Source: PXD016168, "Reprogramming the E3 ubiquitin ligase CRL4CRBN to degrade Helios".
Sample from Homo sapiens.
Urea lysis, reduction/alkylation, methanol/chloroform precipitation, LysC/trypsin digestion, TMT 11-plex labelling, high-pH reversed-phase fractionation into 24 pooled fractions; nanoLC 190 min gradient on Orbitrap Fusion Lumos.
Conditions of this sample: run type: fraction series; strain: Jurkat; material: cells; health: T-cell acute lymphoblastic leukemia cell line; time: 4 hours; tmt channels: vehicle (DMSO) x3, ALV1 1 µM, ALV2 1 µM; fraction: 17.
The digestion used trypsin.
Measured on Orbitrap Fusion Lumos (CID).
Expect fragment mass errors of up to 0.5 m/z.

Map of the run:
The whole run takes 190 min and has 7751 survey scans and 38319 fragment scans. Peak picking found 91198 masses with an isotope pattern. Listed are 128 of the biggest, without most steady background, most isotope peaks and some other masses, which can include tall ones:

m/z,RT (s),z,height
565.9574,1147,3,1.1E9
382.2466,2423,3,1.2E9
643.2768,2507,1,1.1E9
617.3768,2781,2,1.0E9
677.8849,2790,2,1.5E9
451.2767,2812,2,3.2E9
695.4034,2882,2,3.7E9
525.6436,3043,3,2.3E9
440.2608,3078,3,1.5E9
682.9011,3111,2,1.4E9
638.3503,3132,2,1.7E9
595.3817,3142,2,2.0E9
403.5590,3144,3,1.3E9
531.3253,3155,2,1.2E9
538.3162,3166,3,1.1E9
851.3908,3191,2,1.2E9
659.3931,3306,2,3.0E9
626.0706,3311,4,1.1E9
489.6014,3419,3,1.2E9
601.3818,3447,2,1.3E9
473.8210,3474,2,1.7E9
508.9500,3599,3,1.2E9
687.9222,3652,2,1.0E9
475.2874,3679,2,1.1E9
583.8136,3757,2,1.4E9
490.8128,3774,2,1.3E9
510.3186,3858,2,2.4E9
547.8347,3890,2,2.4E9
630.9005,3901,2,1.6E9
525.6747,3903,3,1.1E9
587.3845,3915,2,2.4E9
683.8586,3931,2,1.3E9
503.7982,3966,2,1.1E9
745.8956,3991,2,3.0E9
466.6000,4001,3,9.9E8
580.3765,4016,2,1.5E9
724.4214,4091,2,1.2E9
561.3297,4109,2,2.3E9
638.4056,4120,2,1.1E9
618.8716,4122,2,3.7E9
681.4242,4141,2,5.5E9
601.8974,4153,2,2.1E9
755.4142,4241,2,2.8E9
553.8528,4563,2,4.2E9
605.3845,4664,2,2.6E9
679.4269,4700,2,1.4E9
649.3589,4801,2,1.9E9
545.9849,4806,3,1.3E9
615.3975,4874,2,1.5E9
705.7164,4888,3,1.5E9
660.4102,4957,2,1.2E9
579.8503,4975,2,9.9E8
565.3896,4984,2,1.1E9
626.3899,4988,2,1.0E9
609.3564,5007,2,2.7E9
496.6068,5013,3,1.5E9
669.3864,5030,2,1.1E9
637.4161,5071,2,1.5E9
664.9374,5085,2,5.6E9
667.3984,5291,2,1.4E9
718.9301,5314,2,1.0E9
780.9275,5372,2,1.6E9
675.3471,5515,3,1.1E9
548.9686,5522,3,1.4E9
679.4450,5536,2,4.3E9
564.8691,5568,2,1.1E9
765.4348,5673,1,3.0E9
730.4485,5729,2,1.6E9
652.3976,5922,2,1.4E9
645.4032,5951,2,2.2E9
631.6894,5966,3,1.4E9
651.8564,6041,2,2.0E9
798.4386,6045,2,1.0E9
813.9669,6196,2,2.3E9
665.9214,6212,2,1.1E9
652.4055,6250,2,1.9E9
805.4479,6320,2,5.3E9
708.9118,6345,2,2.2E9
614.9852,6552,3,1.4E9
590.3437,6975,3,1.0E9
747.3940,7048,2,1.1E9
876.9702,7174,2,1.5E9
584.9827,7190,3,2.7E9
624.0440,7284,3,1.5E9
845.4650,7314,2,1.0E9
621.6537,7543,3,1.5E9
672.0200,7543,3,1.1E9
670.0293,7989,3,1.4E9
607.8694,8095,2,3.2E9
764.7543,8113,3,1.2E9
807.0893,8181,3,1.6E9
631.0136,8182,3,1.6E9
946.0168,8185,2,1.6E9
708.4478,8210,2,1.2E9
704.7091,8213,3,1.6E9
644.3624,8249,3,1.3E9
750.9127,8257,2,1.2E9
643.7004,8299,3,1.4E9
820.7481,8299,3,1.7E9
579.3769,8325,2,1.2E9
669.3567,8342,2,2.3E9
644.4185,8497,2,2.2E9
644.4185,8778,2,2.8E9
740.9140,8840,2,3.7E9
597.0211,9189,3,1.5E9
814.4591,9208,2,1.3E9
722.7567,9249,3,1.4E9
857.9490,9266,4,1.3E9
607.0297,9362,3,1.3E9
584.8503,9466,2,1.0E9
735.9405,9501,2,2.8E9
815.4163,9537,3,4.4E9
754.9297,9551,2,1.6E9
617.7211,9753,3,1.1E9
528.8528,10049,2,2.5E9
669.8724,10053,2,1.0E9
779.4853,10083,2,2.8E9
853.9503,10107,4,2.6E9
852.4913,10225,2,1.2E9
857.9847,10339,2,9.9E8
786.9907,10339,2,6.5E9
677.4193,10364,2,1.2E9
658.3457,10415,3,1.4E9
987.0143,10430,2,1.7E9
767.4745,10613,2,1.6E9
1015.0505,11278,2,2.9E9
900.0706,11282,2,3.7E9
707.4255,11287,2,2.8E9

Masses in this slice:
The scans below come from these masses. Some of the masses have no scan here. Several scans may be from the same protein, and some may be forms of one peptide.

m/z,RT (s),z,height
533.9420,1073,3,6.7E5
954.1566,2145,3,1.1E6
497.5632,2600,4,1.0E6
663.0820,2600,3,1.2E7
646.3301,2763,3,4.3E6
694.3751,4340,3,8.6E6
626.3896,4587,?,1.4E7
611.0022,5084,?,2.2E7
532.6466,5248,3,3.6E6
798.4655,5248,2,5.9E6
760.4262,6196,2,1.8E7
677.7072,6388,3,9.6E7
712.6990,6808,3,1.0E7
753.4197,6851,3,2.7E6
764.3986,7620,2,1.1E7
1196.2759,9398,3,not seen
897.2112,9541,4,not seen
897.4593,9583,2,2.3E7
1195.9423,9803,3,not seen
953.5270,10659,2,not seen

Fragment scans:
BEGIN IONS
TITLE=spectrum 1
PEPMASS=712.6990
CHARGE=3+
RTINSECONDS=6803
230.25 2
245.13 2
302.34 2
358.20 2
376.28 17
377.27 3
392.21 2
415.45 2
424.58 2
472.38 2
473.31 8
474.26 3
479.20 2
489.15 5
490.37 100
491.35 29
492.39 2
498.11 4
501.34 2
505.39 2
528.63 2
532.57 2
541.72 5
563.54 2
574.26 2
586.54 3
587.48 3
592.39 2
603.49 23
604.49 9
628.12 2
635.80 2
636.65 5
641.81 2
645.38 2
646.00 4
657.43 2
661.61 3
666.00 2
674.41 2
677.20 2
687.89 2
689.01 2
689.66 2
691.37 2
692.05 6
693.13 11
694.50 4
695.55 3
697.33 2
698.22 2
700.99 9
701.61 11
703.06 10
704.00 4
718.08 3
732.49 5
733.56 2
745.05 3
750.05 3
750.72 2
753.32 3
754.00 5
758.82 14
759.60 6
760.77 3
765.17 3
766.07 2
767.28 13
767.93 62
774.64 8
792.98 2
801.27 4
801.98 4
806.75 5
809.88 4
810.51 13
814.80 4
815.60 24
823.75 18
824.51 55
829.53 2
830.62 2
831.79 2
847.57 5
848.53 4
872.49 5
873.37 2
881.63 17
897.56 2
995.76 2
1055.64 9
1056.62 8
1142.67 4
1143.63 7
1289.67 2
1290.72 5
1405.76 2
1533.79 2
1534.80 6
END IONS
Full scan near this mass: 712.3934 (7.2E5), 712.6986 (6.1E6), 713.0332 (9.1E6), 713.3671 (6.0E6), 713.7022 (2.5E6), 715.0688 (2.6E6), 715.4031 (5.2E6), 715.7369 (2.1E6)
Call: VDEFVTHNLSFDEINK(tmt)
ID confidence: almost certain
Other contenders: n/a
From: Alcohol dehydrogenase class-3 (ADH5, P11766)
Annotated peaks:
302.34 → y3++
376.28 → y1
377.27 → y1 M+1
473.31 → b4-H2O
474.26 → b4-H2O M+1
490.37 → y2
586.54 → y3-NH3
603.49 → y3
604.49 → y3 M+1
691.37 → b6
703.06 → b12++
732.49 → y4
733.56 → y4 M+1
758.82 → b13-H2O++ or b13-NH3++
767.28 → b13++
810.51 → b7-H2O
823.75 → y12++
847.57 → y5
1055.64 → b9
1056.62 → b9 M+1
1142.67 → b10
1289.67 → b11
1290.72 → y9-H2O
1533.79 → b13

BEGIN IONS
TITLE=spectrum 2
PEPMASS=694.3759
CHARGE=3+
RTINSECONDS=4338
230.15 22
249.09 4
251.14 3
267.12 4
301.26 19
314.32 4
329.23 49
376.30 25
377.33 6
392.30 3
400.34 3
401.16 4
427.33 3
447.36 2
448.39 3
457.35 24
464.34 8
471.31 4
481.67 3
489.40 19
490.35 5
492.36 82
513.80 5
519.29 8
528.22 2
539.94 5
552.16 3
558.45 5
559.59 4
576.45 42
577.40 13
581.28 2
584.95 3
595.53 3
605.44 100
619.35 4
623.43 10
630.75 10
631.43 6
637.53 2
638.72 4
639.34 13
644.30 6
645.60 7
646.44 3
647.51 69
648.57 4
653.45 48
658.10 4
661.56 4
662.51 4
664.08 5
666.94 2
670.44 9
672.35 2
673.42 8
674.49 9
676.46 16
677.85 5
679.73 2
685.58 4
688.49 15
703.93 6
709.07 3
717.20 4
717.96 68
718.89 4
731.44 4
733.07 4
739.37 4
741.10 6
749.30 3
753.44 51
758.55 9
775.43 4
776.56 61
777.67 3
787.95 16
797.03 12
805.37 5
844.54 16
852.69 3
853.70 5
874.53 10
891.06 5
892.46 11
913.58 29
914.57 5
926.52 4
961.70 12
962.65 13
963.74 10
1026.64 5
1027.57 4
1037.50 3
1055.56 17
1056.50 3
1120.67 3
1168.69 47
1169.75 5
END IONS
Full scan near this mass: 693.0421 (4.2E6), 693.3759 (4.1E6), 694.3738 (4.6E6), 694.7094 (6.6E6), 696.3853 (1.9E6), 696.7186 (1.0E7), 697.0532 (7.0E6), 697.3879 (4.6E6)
Call: (tmt)-AVASSC(cam)SYLHEASLK(tmt)
ID confidence: almost certain
Other contenders: n/a
From: Protein AMN1 homolog (AMN1, Q8IY45)
Annotated peaks:
301.26 → b1
376.30 → y1
377.33 → y1 M+1
400.34 → b2
457.35 → y6++
471.31 → b3
489.40 → y2
490.35 → y2 M+1
519.29 → b8-H2O++
576.45 → y3
577.40 → y3 M+1
595.53 → y8++
639.34 → y9++
647.51 → y4
648.57 → y4 M+1
653.45 → b10++
688.49 → p-H2O+++
717.96 → b11++
753.44 → b12++
758.55 → y5-H2O
776.56 → y5
777.67 → y5 M+1
787.95 → b13-H2O++
797.03 → b13++ or y12-H2O++
805.37 → b6
844.54 → b14-H2O++
891.06 → y14++
892.46 → b7
913.58 → y6
914.57 → y6 M+1
1026.64 → y7
1037.50 → b8-H2O
1055.56 → b8
1056.50 → b8 M+1
1168.69 → b9
1169.75 → b9 M+1

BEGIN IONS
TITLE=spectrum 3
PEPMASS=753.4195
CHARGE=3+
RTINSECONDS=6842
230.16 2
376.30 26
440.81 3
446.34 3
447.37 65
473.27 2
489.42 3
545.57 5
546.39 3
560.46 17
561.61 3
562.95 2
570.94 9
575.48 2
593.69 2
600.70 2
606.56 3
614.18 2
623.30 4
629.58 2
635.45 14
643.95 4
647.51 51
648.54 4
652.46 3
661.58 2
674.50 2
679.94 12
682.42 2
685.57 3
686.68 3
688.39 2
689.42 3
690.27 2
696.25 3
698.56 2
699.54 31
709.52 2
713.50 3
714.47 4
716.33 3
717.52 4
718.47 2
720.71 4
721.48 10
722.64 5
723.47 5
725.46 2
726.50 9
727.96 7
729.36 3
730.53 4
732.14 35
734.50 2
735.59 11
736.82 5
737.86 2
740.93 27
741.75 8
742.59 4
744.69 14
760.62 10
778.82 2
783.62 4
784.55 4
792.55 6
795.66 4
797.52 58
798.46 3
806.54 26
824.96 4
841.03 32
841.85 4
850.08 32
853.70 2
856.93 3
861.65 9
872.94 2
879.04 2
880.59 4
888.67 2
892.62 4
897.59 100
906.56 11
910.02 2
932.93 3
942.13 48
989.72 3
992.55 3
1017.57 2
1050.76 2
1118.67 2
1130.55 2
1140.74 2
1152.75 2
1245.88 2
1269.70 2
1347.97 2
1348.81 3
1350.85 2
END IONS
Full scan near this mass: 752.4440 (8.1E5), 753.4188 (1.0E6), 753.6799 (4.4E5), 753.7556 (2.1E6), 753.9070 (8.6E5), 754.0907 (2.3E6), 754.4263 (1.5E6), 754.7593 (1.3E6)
Call: (tmt)-TAIHEVMEQ(deam)QTISIAK(tmt)
ID confidence: almost certain
Other contenders: n/a
From: DNA replication licensing factor MCM7 (MCM7, P33993)
Annotated peaks:
376.30 → y1
447.37 → y2
560.46 → y3
561.61 → y3 M+1
570.94 → b8++
635.45 → b9++
647.51 → y4
648.54 → y4 M+1
652.46 → b4
699.54 → b10++
740.93 → b11-H2O++
760.62 → y5
797.52 → b12-H2O++
806.54 → b12++
841.03 → b13-H2O++
850.08 → b13++
861.65 → y6
880.59 → b6
897.59 → b14-H2O++
906.56 → b14++
942.13 → b15++
989.72 → y7
1118.67 → y8
1140.74 → b8
1269.70 → b9

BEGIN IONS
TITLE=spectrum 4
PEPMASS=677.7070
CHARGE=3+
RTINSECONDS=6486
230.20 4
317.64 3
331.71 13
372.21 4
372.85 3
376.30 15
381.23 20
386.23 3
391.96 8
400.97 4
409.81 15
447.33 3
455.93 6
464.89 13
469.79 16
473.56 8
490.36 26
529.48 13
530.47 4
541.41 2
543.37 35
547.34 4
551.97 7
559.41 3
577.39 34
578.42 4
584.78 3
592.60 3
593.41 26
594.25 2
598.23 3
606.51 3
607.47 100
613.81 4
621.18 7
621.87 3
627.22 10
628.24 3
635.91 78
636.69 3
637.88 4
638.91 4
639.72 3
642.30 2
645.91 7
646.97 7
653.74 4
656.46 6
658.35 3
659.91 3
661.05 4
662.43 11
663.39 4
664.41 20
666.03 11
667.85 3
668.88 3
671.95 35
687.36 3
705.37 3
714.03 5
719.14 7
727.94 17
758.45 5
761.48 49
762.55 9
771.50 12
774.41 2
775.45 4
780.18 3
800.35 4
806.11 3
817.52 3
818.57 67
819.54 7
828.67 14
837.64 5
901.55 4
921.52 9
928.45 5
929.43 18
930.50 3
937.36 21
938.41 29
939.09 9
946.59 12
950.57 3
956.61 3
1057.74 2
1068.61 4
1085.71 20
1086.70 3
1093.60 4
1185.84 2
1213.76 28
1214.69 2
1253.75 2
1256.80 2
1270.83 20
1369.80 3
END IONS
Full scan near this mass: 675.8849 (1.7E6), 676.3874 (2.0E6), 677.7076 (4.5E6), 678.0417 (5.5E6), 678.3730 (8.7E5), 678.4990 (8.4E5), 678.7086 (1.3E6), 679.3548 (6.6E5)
Call: (tmt)-RFELYFQGPSSNK(tmt)
ID confidence: almost certain
Other contenders: n/a
From: DNA replication licensing factor MCM7 (MCM7, P33993)
Annotated peaks:
331.71 → b3++
376.30 → y1
381.23 → y5++
386.23 → b1
409.81 → y6++
464.89 → y7-H2O++
469.79 → b5++
490.36 → y2
543.37 → b6++
547.34 → y8++
559.41 → y3-H2O
577.39 → y3
578.42 → y3 M+1
607.47 → b7++
635.91 → b8++
662.43 → b3
663.39 → b3 M+1
664.41 → y4
671.95 → p-H2O+++
727.94 → b10++
758.45 → b4-NH3
761.48 → y5
762.55 → y5 M+1
771.50 → b11++
775.45 → b4
818.57 → y6
819.54 → y6 M+1
828.67 → b12++
921.52 → b5-NH3
946.59 → y7
1068.61 → b6-NH3
1085.71 → b6
1086.70 → b6 M+1
1093.60 → y8
1213.76 → b7
1214.69 → b7 M+1
1256.80 → y9
1270.83 → b8
1369.80 → y10

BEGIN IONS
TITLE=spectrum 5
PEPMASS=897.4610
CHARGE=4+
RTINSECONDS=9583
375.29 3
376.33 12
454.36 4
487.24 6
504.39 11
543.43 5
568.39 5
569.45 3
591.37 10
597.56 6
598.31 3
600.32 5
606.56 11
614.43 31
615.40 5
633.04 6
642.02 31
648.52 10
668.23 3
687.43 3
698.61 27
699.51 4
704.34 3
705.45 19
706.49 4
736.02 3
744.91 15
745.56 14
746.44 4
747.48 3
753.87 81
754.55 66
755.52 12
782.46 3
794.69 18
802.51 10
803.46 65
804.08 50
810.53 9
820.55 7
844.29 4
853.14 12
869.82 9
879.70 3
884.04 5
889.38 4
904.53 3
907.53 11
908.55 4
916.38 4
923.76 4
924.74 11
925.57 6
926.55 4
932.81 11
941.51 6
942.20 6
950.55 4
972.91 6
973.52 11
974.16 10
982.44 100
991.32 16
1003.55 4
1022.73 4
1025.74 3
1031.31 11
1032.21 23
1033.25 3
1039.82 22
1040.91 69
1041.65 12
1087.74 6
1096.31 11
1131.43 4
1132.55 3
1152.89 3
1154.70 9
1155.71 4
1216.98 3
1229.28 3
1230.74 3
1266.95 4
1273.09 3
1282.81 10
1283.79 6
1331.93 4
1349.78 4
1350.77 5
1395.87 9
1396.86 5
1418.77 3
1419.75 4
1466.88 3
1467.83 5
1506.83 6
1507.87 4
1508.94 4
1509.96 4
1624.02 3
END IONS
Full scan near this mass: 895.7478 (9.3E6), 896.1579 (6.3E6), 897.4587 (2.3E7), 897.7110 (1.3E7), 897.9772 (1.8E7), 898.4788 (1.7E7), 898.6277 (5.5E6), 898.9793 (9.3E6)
Call: (tmt)-AELAPVNTEGALLDNGSVVPNC(cam)DISN(deam)GGSQK(tmt) isolated at M+1
ID confidence: highly likely
Other contenders: n/a
From: Zinc finger CCHC domain-containing protein 8 (ZCCHC8, Q6NZY4)
Annotated peaks:
376.33 → y1
504.39 → y2
543.43 → b3
568.39 → y9++
591.37 → y3
606.56 → b10++
614.43 → b4
615.40 → b4 M+1
642.02 → b11++
648.52 → y4 or y10++
687.43 → y5-H2O
698.61 → b12++
705.45 → y5
706.49 → y5 M+1
753.87 → y12++
802.51 → y6-H2O
803.46 → y13++ or y6-NH3
810.53 → b6
820.55 → y6
853.14 → y14++
869.82 → b15++
907.53 → y7
908.55 → y7 M+1
924.74 → b7 or y16++
932.81 → b17-H2O++
941.51 → b17++
982.44 → y17++
991.32 → b18++
1003.55 → y8-NH3
1025.74 → b8
1039.82 → y18++
1040.91 → b19++
1096.31 → y19++
1154.70 → b9
1155.71 → b9 M+1
1282.81 → b11
1395.87 → b12
1396.86 → b12 M+1
1506.83 → y12
1507.87 → y12 M+1
1508.94 → b13
1509.96 → b13 M+1
1624.02 → b14

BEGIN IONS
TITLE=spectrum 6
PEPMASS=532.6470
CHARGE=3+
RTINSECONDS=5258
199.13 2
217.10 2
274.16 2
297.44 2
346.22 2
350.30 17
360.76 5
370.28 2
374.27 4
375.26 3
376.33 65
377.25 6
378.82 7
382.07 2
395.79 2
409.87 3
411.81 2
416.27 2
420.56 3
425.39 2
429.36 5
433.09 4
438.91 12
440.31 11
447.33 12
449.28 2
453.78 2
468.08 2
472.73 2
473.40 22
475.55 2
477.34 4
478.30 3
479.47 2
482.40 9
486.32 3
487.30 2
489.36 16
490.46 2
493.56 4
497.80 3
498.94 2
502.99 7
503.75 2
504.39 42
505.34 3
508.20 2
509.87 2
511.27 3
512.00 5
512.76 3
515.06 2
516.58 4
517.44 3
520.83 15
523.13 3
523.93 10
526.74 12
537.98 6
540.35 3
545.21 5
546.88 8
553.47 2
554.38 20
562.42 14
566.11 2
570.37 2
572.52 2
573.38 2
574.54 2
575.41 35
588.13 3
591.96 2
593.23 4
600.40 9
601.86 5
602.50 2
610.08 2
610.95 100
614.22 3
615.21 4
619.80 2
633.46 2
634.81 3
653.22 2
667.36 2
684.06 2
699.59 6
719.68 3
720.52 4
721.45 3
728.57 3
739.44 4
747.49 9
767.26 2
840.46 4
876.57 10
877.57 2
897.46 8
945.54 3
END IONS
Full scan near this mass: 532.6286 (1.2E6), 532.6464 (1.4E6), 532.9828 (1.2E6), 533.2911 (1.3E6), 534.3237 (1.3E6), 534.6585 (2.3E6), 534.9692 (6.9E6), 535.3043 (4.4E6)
Call: (tmt)-M(ox)QYATGPLLK(tmt)
ID confidence: almost certain
Other contenders: n/a
From: Thioredoxin reductase-like selenoprotein T (SELENOT, P62341)
Annotated peaks:
350.30 → y4++
376.33 → y1
378.82 → y5++
429.36 → y6++
440.31 → b6-H2O++
477.34 → a2
489.36 → y2
490.46 → y2 M+1
526.74 → p-H2O+++
554.38 → b8++
602.50 → y3
699.59 → y4
739.44 → b4
840.46 → b5
897.46 → b6

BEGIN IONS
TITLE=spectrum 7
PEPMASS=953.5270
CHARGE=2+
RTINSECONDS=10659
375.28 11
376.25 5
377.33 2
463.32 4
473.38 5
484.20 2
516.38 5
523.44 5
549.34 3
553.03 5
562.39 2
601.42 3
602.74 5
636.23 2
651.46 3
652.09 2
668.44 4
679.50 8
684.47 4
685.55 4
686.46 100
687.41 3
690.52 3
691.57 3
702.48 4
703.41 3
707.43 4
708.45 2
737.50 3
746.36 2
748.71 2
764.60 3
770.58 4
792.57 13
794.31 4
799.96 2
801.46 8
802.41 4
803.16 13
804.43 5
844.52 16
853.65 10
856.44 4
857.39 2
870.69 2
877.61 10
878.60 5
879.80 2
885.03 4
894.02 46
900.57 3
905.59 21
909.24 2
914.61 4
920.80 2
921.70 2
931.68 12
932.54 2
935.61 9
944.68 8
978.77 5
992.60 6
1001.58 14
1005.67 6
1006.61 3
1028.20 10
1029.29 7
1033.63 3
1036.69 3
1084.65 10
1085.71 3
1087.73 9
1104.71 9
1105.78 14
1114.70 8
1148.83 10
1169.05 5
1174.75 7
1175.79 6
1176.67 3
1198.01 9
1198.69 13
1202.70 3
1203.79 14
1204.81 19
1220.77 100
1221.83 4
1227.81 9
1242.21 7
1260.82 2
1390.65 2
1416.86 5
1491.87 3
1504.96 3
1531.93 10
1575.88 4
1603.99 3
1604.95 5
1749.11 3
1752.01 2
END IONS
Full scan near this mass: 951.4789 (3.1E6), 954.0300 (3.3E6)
Call: (tmt)-TANYLISIDPVDLSR
ID confidence: almost certain
Other contenders: n/a
From: Tubby-related protein 3 (TULP3, O75386)
Annotated peaks:
375.28 → y3
473.38 → y4-NH3
516.38 → b3
651.46 → a4
668.44 → y6-H2O
679.50 → b4
686.46 → y6
687.41 → y6 M+1
764.60 → a5
792.57 → b5
801.46 → y7
802.41 → y7 M+1
877.61 → a6
905.59 → b6
914.61 → y8
944.68 → p-H2O++
992.60 → b7
1001.58 → y9
1087.73 → b8-H2O
1105.78 → b8
1114.70 → y10
1202.70 → b9-H2O
1203.79 → b9-NH3
1220.77 → b9
1221.83 → b9 M+1
1227.81 → y11
1416.86 → b11
1504.96 → y13
1531.93 → b12
1575.88 → y14

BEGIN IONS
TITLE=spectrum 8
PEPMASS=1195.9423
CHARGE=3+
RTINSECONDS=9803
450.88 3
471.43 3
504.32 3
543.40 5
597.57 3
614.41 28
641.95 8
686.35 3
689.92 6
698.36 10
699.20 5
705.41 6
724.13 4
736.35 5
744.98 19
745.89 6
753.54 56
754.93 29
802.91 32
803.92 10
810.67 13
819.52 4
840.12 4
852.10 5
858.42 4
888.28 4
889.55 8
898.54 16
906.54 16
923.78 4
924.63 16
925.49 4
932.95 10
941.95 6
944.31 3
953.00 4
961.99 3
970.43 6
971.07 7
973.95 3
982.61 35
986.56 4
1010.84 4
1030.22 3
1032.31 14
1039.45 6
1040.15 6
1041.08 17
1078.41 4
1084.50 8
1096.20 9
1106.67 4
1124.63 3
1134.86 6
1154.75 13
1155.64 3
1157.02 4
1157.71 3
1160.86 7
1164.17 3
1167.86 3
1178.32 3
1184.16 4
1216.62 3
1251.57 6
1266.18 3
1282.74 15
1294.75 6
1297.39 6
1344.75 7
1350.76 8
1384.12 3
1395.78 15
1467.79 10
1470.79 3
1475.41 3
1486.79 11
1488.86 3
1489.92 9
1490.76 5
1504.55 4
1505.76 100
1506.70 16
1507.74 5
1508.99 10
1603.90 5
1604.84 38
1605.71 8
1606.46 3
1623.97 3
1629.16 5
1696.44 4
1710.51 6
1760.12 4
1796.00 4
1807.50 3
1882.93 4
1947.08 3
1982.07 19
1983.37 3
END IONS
Call: (tmt)-AELAPVNTEGALLDN(deam)GSVVPNC(cam)DISNGGSQK(tmt)
ID confidence: highly likely
Other contenders: n/a
From: Zinc finger CCHC domain-containing protein 8 (ZCCHC8, Q6NZY4)
Annotated peaks:
504.32 → y2
543.40 → b3
614.41 → b4
698.36 → b12++
705.41 → y5
753.54 → y12++
754.93 → b13++
802.91 → y13++
810.67 → b6
819.52 → y6
898.54 → b16++
906.54 → y7
924.63 → y16++ or b7
932.95 → b17-H2O++
1032.31 → b19-H2O++
1039.45 → y18++
1041.08 → b19++
1096.20 → y19++
1154.75 → b9
1155.64 → b9 M+1
1216.62 → y22++
1282.74 → b11
1294.75 → y10
1395.78 → b12
1486.79 → y27++
1505.76 → y12
1506.70 → y12 M+1
1508.99 → b13
1604.84 → y13
1605.71 → y13 M+1
1623.97 → b14
1796.00 → b16
1882.93 → b17
1982.07 → b18

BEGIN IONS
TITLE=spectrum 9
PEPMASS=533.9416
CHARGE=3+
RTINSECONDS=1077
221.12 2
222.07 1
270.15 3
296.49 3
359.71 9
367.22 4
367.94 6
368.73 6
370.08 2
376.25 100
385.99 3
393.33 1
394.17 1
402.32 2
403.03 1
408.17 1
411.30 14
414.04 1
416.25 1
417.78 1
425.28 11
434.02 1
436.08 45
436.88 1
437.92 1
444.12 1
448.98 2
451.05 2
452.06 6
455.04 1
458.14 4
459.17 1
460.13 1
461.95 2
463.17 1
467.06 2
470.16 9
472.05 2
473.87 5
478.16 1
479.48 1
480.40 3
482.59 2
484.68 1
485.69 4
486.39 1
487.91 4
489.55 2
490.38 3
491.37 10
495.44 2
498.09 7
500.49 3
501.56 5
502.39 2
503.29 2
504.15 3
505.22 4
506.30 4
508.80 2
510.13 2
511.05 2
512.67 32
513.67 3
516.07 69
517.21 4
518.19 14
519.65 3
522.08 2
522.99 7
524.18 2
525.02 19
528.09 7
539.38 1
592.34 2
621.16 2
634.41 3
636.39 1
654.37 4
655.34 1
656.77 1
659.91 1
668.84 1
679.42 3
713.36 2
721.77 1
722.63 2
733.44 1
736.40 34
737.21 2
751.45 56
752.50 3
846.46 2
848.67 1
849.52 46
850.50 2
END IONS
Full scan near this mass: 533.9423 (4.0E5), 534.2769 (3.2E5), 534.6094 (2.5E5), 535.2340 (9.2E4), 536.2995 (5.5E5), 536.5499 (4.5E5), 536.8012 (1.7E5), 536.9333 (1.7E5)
Call: (tmt)-M(ox)QSSGIPN(deam)GGHIR
ID confidence: almost certain
Other contenders: n/a
From: E3 ubiquitin-protein ligase UBR4 (UBR4, Q5T4S7)
Annotated peaks:
376.25 → y7++
425.28 → y3
505.22 → b2
654.37 → y6
655.34 → y6 M+1
679.42 → b4
736.40 → b5
737.21 → b5 M+1
751.45 → y7
752.50 → y7 M+1
849.52 → b6
850.50 → b6 M+1

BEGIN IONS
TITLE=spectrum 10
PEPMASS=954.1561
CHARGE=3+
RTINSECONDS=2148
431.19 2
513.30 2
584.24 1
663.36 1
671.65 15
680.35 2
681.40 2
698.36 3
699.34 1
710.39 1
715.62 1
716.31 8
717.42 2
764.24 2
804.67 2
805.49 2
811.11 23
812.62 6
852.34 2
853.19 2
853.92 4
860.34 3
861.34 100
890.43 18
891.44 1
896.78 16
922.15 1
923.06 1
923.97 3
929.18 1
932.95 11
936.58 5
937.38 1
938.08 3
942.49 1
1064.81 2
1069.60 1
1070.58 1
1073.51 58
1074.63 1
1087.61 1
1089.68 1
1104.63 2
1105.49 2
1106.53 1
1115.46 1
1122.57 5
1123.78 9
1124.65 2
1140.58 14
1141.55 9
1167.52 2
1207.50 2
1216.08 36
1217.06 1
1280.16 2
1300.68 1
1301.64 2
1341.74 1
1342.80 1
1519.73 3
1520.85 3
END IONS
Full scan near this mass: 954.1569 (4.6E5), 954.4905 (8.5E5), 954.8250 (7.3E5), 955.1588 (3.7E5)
Call: SSQQPSTPQQAPPGQPQQGTFVAHK(tmt)
ID confidence: almost certain
Other contenders: n/a
From: Zinc finger CCCH domain-containing protein 18 (ZC3H18, Q86VM9)
Annotated peaks:
671.65 → y10++
698.36 → b7-H2O
699.34 → b7-H2O M+1
716.31 → b7
717.42 → b7 M+1
764.24 → y12++
811.11 → y21+++
861.34 → y14++
890.43 → y23-H2O+++
896.78 → y15++
1073.51 → y18++
1122.57 → b11-H2O
1123.78 → y19++
1140.58 → b11
1141.55 → b11 M+1
1167.52 → y20++
1216.08 → y21++
1519.73 → b15
1520.85 → b15 M+1

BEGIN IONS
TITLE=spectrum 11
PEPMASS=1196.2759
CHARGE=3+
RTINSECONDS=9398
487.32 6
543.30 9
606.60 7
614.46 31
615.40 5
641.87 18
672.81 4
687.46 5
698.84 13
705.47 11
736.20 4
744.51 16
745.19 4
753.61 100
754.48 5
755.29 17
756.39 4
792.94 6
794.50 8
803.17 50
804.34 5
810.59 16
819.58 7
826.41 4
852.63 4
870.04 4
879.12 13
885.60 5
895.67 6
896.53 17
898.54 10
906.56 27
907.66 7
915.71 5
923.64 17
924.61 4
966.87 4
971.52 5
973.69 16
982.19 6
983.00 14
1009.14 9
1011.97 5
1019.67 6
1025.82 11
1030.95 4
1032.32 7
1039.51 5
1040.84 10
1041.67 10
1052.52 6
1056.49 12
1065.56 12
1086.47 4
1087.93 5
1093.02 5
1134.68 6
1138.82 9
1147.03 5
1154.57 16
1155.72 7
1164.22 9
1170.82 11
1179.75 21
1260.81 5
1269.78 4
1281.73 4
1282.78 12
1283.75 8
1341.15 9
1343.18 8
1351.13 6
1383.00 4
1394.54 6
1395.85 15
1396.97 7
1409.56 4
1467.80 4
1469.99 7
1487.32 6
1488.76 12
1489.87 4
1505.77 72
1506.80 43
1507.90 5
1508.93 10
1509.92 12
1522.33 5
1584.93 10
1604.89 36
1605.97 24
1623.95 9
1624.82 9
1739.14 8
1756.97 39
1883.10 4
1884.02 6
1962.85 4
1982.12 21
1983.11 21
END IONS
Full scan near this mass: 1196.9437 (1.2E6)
Call: (tmt)-AELAPVNTEGALLDN(deam)GSVVPNC(cam)DISNGGSQK(tmt) isolated at M+1
ID confidence: highly likely
Other contenders: n/a
From: Zinc finger CCHC domain-containing protein 8 (ZCCHC8, Q6NZY4)
Annotated peaks:
543.30 → b3
614.46 → b4
615.40 → b4 M+1
687.46 → y5-H2O
705.47 → y5
753.61 → y12++
803.17 → y13++
810.59 → b6
819.58 → y6
852.63 → y14++
870.04 → b15++
898.54 → b16++
906.56 → y7
982.19 → y17++
1019.67 → y8
1039.51 → y18++
1134.68 → y9
1154.57 → b9
1155.72 → b9 M+1
1282.78 → b11
1283.75 → b11 M+1
1341.15 → b24++
1395.85 → b12
1396.97 → b12 M+1
1469.99 → b27++
1488.76 → y12-NH3
1489.87 → y12-NH3 M+1
1505.77 → y12
1506.80 → y12 M+1
1508.93 → b13
1509.92 → b13 M+1
1522.33 → y28++
1604.89 → y13
1623.95 → b14
1624.82 → b14 M+1
1883.10 → b17
1884.02 → b17 M+1
1982.12 → b18
1983.11 → b18 M+1

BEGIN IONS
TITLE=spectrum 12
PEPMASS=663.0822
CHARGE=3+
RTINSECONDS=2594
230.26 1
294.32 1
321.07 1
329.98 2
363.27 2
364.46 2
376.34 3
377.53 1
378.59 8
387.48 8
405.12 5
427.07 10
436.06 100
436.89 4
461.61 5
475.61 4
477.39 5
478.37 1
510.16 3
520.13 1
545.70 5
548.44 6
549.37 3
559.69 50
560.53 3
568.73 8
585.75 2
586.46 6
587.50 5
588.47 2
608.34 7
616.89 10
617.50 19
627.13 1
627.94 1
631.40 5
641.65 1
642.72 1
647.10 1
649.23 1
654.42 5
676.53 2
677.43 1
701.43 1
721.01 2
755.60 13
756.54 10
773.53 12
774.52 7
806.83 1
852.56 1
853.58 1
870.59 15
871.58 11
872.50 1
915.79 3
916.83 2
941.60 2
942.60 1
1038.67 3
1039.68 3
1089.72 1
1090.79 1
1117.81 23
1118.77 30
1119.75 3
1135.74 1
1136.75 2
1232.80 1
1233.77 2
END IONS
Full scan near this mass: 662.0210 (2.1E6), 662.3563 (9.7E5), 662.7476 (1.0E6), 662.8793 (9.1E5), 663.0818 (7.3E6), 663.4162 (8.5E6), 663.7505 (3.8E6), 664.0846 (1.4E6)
Call: (tmt)-K(tmt)PAPPPAPPQATK(tmt)
ID confidence: almost certain
Other contenders: n/a
From: Zinc finger CCCH domain-containing protein 18 (ZC3H18, Q86VM9)
Annotated peaks:
376.34 → y1
377.53 → y1 M+1
387.48 → y5++
427.07 → b4++ or y6-H2O++
436.06 → y6++
475.61 → b5++
477.39 → y2
478.37 → y2 M+1
548.44 → y3
549.37 → y3 M+1
559.69 → b7++
568.73 → y9++
587.50 → b1
588.47 → b1 M+1
616.89 → y10++
676.53 → y4
755.60 → b3
773.53 → y5
774.52 → y5 M+1
870.59 → y6
941.60 → y7
942.60 → y7 M+1
1038.67 → y8
1039.68 → y8 M+1
1117.81 → b7
1118.77 → y9-NH3
1119.75 → y9-NH3 M+1
1135.74 → y9
1232.80 → y10

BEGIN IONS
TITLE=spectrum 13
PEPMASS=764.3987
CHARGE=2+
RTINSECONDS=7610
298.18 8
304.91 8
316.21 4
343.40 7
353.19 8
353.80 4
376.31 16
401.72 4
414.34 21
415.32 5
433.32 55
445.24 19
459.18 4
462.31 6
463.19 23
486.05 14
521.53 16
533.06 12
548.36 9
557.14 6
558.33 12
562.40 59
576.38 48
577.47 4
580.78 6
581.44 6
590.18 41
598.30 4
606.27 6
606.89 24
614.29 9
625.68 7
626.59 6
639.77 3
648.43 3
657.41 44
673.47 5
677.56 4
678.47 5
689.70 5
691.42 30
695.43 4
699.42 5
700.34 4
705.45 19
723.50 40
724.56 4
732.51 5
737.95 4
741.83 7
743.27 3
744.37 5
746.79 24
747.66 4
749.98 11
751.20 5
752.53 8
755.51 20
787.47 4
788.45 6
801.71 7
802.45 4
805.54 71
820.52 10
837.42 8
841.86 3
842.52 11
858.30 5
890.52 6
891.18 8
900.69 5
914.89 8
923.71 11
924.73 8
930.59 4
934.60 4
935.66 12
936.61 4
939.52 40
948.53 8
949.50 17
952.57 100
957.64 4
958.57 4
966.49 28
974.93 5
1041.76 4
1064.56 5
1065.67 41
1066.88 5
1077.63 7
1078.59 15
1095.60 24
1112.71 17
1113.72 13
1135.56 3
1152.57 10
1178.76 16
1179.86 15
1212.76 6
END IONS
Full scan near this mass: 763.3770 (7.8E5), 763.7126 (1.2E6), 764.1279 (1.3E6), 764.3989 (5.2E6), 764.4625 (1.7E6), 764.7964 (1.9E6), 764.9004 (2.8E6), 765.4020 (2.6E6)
Call: DVTFLFNEEGK(tmt)
ID confidence: almost certain
Other contenders: n/a
From: E3 ubiquitin-protein ligase UBR4 (UBR4, Q5T4S7)
Annotated peaks:
298.18 → b3-H2O
316.21 → b3
376.31 → y1
433.32 → y2
445.24 → b4-H2O
463.19 → b4
548.36 → a5
558.33 → b5-H2O
562.40 → y3
576.38 → b5
577.47 → b5 M+1
606.89 → y8++
657.41 → y9++
673.47 → y4-H2O
691.42 → y4
695.43 → a6
705.45 → b6-H2O
723.50 → b6
724.56 → b6 M+1
755.51 → p-H2O++
787.47 → y5-H2O
788.45 → y5-NH3
805.54 → y5
820.52 → b7-NH3
837.42 → b7
934.60 → y6-H2O
948.53 → b8-H2O
949.50 → b8-NH3
952.57 → y6
966.49 → b8
1065.67 → y7
1077.63 → b9-H2O
1078.59 → b9-NH3
1095.60 → b9
1135.56 → b10-NH3
1152.57 → b10
1212.76 → y8

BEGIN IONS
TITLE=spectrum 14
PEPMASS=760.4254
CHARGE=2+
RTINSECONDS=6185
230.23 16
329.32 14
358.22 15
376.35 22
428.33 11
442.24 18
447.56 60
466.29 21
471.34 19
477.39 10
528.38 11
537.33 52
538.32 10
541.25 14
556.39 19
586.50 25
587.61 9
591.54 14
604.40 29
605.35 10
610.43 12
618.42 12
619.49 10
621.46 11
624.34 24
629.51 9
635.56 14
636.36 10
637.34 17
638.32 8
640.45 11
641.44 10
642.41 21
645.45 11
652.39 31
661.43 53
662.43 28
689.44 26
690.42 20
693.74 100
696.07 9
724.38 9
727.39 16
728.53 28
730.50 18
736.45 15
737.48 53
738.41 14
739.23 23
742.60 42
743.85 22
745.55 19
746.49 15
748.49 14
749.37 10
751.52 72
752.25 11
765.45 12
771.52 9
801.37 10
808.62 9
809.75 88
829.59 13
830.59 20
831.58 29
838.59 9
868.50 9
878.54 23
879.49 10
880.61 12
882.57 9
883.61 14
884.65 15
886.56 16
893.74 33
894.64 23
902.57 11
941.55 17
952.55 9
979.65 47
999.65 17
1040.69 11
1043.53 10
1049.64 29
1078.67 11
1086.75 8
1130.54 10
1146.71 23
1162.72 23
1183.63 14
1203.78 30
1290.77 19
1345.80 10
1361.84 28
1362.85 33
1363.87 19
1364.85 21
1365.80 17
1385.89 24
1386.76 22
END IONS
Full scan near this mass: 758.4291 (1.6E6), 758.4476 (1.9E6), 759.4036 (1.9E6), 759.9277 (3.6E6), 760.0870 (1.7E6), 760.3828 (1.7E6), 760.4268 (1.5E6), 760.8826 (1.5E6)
Call: (tmt)-QIGGGDIAVFASR
ID confidence: highly likely
Other contenders: n/a
From: Prickle planar cell polarity protein 3 (PRICKLE3, O43900)
Annotated peaks:
358.22 → b1
471.34 → b2
528.38 → b3
624.34 → b5-H2O
642.41 → b5
751.52 → p-H2O++
878.54 → y8
879.49 → y8 M+1
941.55 → b8
1040.69 → b9
1049.64 → y11
1162.72 → y12
1345.80 → b12

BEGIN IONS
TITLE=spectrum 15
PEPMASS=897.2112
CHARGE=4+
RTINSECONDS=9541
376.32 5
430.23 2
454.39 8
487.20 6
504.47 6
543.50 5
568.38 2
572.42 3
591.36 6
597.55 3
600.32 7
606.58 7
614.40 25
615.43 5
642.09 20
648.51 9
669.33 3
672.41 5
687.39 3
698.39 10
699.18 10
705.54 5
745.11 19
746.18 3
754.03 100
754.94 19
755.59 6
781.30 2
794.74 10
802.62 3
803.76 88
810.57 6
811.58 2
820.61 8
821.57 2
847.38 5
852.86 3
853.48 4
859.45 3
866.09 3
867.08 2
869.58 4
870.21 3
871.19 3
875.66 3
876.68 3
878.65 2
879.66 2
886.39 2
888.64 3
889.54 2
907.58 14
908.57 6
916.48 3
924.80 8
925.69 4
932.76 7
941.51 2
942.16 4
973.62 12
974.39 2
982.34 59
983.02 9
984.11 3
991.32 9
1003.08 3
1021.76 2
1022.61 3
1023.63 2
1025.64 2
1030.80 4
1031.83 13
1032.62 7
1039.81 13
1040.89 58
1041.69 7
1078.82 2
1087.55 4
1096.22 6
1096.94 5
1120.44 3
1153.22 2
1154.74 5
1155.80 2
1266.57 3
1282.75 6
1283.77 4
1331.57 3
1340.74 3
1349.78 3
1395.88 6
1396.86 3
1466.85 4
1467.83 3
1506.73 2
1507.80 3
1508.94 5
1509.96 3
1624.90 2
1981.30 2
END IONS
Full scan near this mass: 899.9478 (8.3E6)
Same neutral mass as scan 8, in a different charge state, but 4 min earlier. A modification may sit on another residue here, which would move the fragments between the two sites. Shared peaks include that scan's b12, b12++, b13, b19++, y2, y12++, y18++ and y19++.
Call: (tmt)-AELAPVNTEGALLDNGSVVPNC(cam)DISN(deam)GGSQK(tmt)
ID confidence: almost certain
Other contenders: n/a
From: Zinc finger CCHC domain-containing protein 8 (ZCCHC8, Q6NZY4)
Annotated peaks:
376.32 → y1
430.23 → b2
454.39 → y7++
504.47 → y2
543.50 → b3
591.36 → y3
614.40 → b4
615.43 → b4 M+1
642.09 → b11++
648.51 → y4
698.39 → b12++
745.11 → y12-H2O++
754.03 → y12++
802.62 → y6-H2O
803.76 → y13++
810.57 → b6
811.58 → b6 M+1
820.61 → y6
821.57 → y6 M+1
869.58 → b15++
907.58 → y7
908.57 → y7 M+1
924.80 → b7 or y16++
982.34 → y17++
991.32 → b18++
1025.64 → b8
1031.83 → b19-H2O++
1039.81 → y18++
1040.89 → b19++
1096.22 → y19++
1154.74 → b9
1155.80 → b9 M+1
1282.75 → b11
1395.88 → b12
1396.86 → b12 M+1
1506.73 → y12
1508.94 → b13
1509.96 → b13 M+1
1981.30 → b18

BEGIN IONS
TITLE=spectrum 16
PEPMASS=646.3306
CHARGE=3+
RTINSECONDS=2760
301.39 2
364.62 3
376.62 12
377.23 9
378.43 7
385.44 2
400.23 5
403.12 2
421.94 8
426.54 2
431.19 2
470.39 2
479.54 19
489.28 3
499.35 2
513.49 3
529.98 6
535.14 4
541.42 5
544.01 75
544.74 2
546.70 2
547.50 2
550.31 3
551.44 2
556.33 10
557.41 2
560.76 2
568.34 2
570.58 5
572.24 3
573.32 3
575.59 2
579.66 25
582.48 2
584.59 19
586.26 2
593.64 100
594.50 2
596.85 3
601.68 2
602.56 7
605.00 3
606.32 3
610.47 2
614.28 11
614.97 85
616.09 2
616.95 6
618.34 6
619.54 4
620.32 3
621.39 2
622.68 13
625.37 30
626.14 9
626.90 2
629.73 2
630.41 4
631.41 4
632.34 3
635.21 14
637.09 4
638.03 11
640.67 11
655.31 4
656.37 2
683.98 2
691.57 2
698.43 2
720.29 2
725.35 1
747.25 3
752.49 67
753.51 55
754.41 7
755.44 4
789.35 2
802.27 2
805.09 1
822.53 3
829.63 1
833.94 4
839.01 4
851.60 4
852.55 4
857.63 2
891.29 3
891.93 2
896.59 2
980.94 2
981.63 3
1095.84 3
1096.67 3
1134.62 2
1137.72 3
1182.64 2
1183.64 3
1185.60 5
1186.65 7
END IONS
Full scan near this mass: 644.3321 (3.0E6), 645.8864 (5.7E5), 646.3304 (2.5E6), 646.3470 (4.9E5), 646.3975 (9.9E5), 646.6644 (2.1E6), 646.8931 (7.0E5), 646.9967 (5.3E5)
Call: (tmt)-MQEHSDQ(deam)VPVGNIPR
ID confidence: highly likely
Other contenders: n/a
From: DNA replication licensing factor MCM7 (MCM7, P33993)
Annotated peaks:
376.62 → y7++
421.94 → b5++
479.54 → b6++
489.28 → b2
544.01 → b7++
556.33 → y5
557.41 → y5 M+1
593.64 → b8++
618.34 → b3
640.67 → p-H2O+++
655.31 → y6
656.37 → y6 M+1
752.49 → y7
851.60 → y8
1182.64 → y11
1185.60 → b8

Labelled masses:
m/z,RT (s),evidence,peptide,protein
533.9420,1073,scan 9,(tmt)-M(ox)QSSGIPN(deam)GGHIR,UBR4
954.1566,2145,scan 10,SSQQPSTPQQAPPGQPQQGTFVAHK(tmt),ZC3H18
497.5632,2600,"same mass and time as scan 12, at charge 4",(tmt)-K(tmt)PAPPPAPPQATK(tmt),ZC3H18
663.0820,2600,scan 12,(tmt)-K(tmt)PAPPPAPPQATK(tmt),ZC3H18
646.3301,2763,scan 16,(tmt)-MQEHSDQ(deam)VPVGNIPR,MCM7
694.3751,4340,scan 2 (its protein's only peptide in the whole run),(tmt)-AVASSC(cam)SYLHEASLK(tmt),AMN1 (rests on one peptide)
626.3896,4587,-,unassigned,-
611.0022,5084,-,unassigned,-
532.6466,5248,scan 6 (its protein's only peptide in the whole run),(tmt)-M(ox)QYATGPLLK(tmt),SELENOT (rests on one peptide)
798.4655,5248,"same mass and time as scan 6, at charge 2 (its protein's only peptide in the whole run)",(tmt)-M(ox)QYATGPLLK(tmt),SELENOT (rests on one peptide)
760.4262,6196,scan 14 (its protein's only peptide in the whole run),(tmt)-QIGGGDIAVFASR,PRICKLE3 (rests on one peptide)
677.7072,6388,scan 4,(tmt)-RFELYFQGPSSNK(tmt),MCM7
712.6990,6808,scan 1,VDEFVTHNLSFDEINK(tmt),ADH5
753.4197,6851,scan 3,(tmt)-TAIHEVMEQ(deam)QTISIAK(tmt),MCM7
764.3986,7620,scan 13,DVTFLFNEEGK(tmt),UBR4
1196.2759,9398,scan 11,(tmt)-AELAPVNTEGALLDN(deam)GSVVPNC(cam)DISNGGSQK(tmt) isolated at M+1,ZCCHC8
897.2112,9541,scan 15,(tmt)-AELAPVNTEGALLDNGSVVPNC(cam)DISN(deam)GGSQK(tmt),ZCCHC8
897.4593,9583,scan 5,(tmt)-AELAPVNTEGALLDNGSVVPNC(cam)DISN(deam)GGSQK(tmt) isolated at M+1,ZCCHC8
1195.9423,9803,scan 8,(tmt)-AELAPVNTEGALLDN(deam)GSVVPNC(cam)DISNGGSQK(tmt),ZCCHC8
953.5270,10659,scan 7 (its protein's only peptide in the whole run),(tmt)-TANYLISIDPVDLSR,TULP3 (rests on one peptide)

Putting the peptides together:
- Scans 3, 4 and 16: 3 peptides of DNA replication licensing factor MCM7 (MCM7, P33993). These scans cover residues 133-145, 237-251 and 456-471 of its 719 residues.
- Scans 9 and 13: 2 peptides of E3 ubiquitin-protein ligase UBR4 (UBR4, Q5T4S7). These scans cover residues 2048-2058 and 2741-2753 of its 5183 residues.
- Scans 10 and 12: 2 peptides of Zinc finger CCCH domain-containing protein 18 (ZC3H18, Q86VM9). These scans cover residues 639-651 and 790-814 of its 953 residues.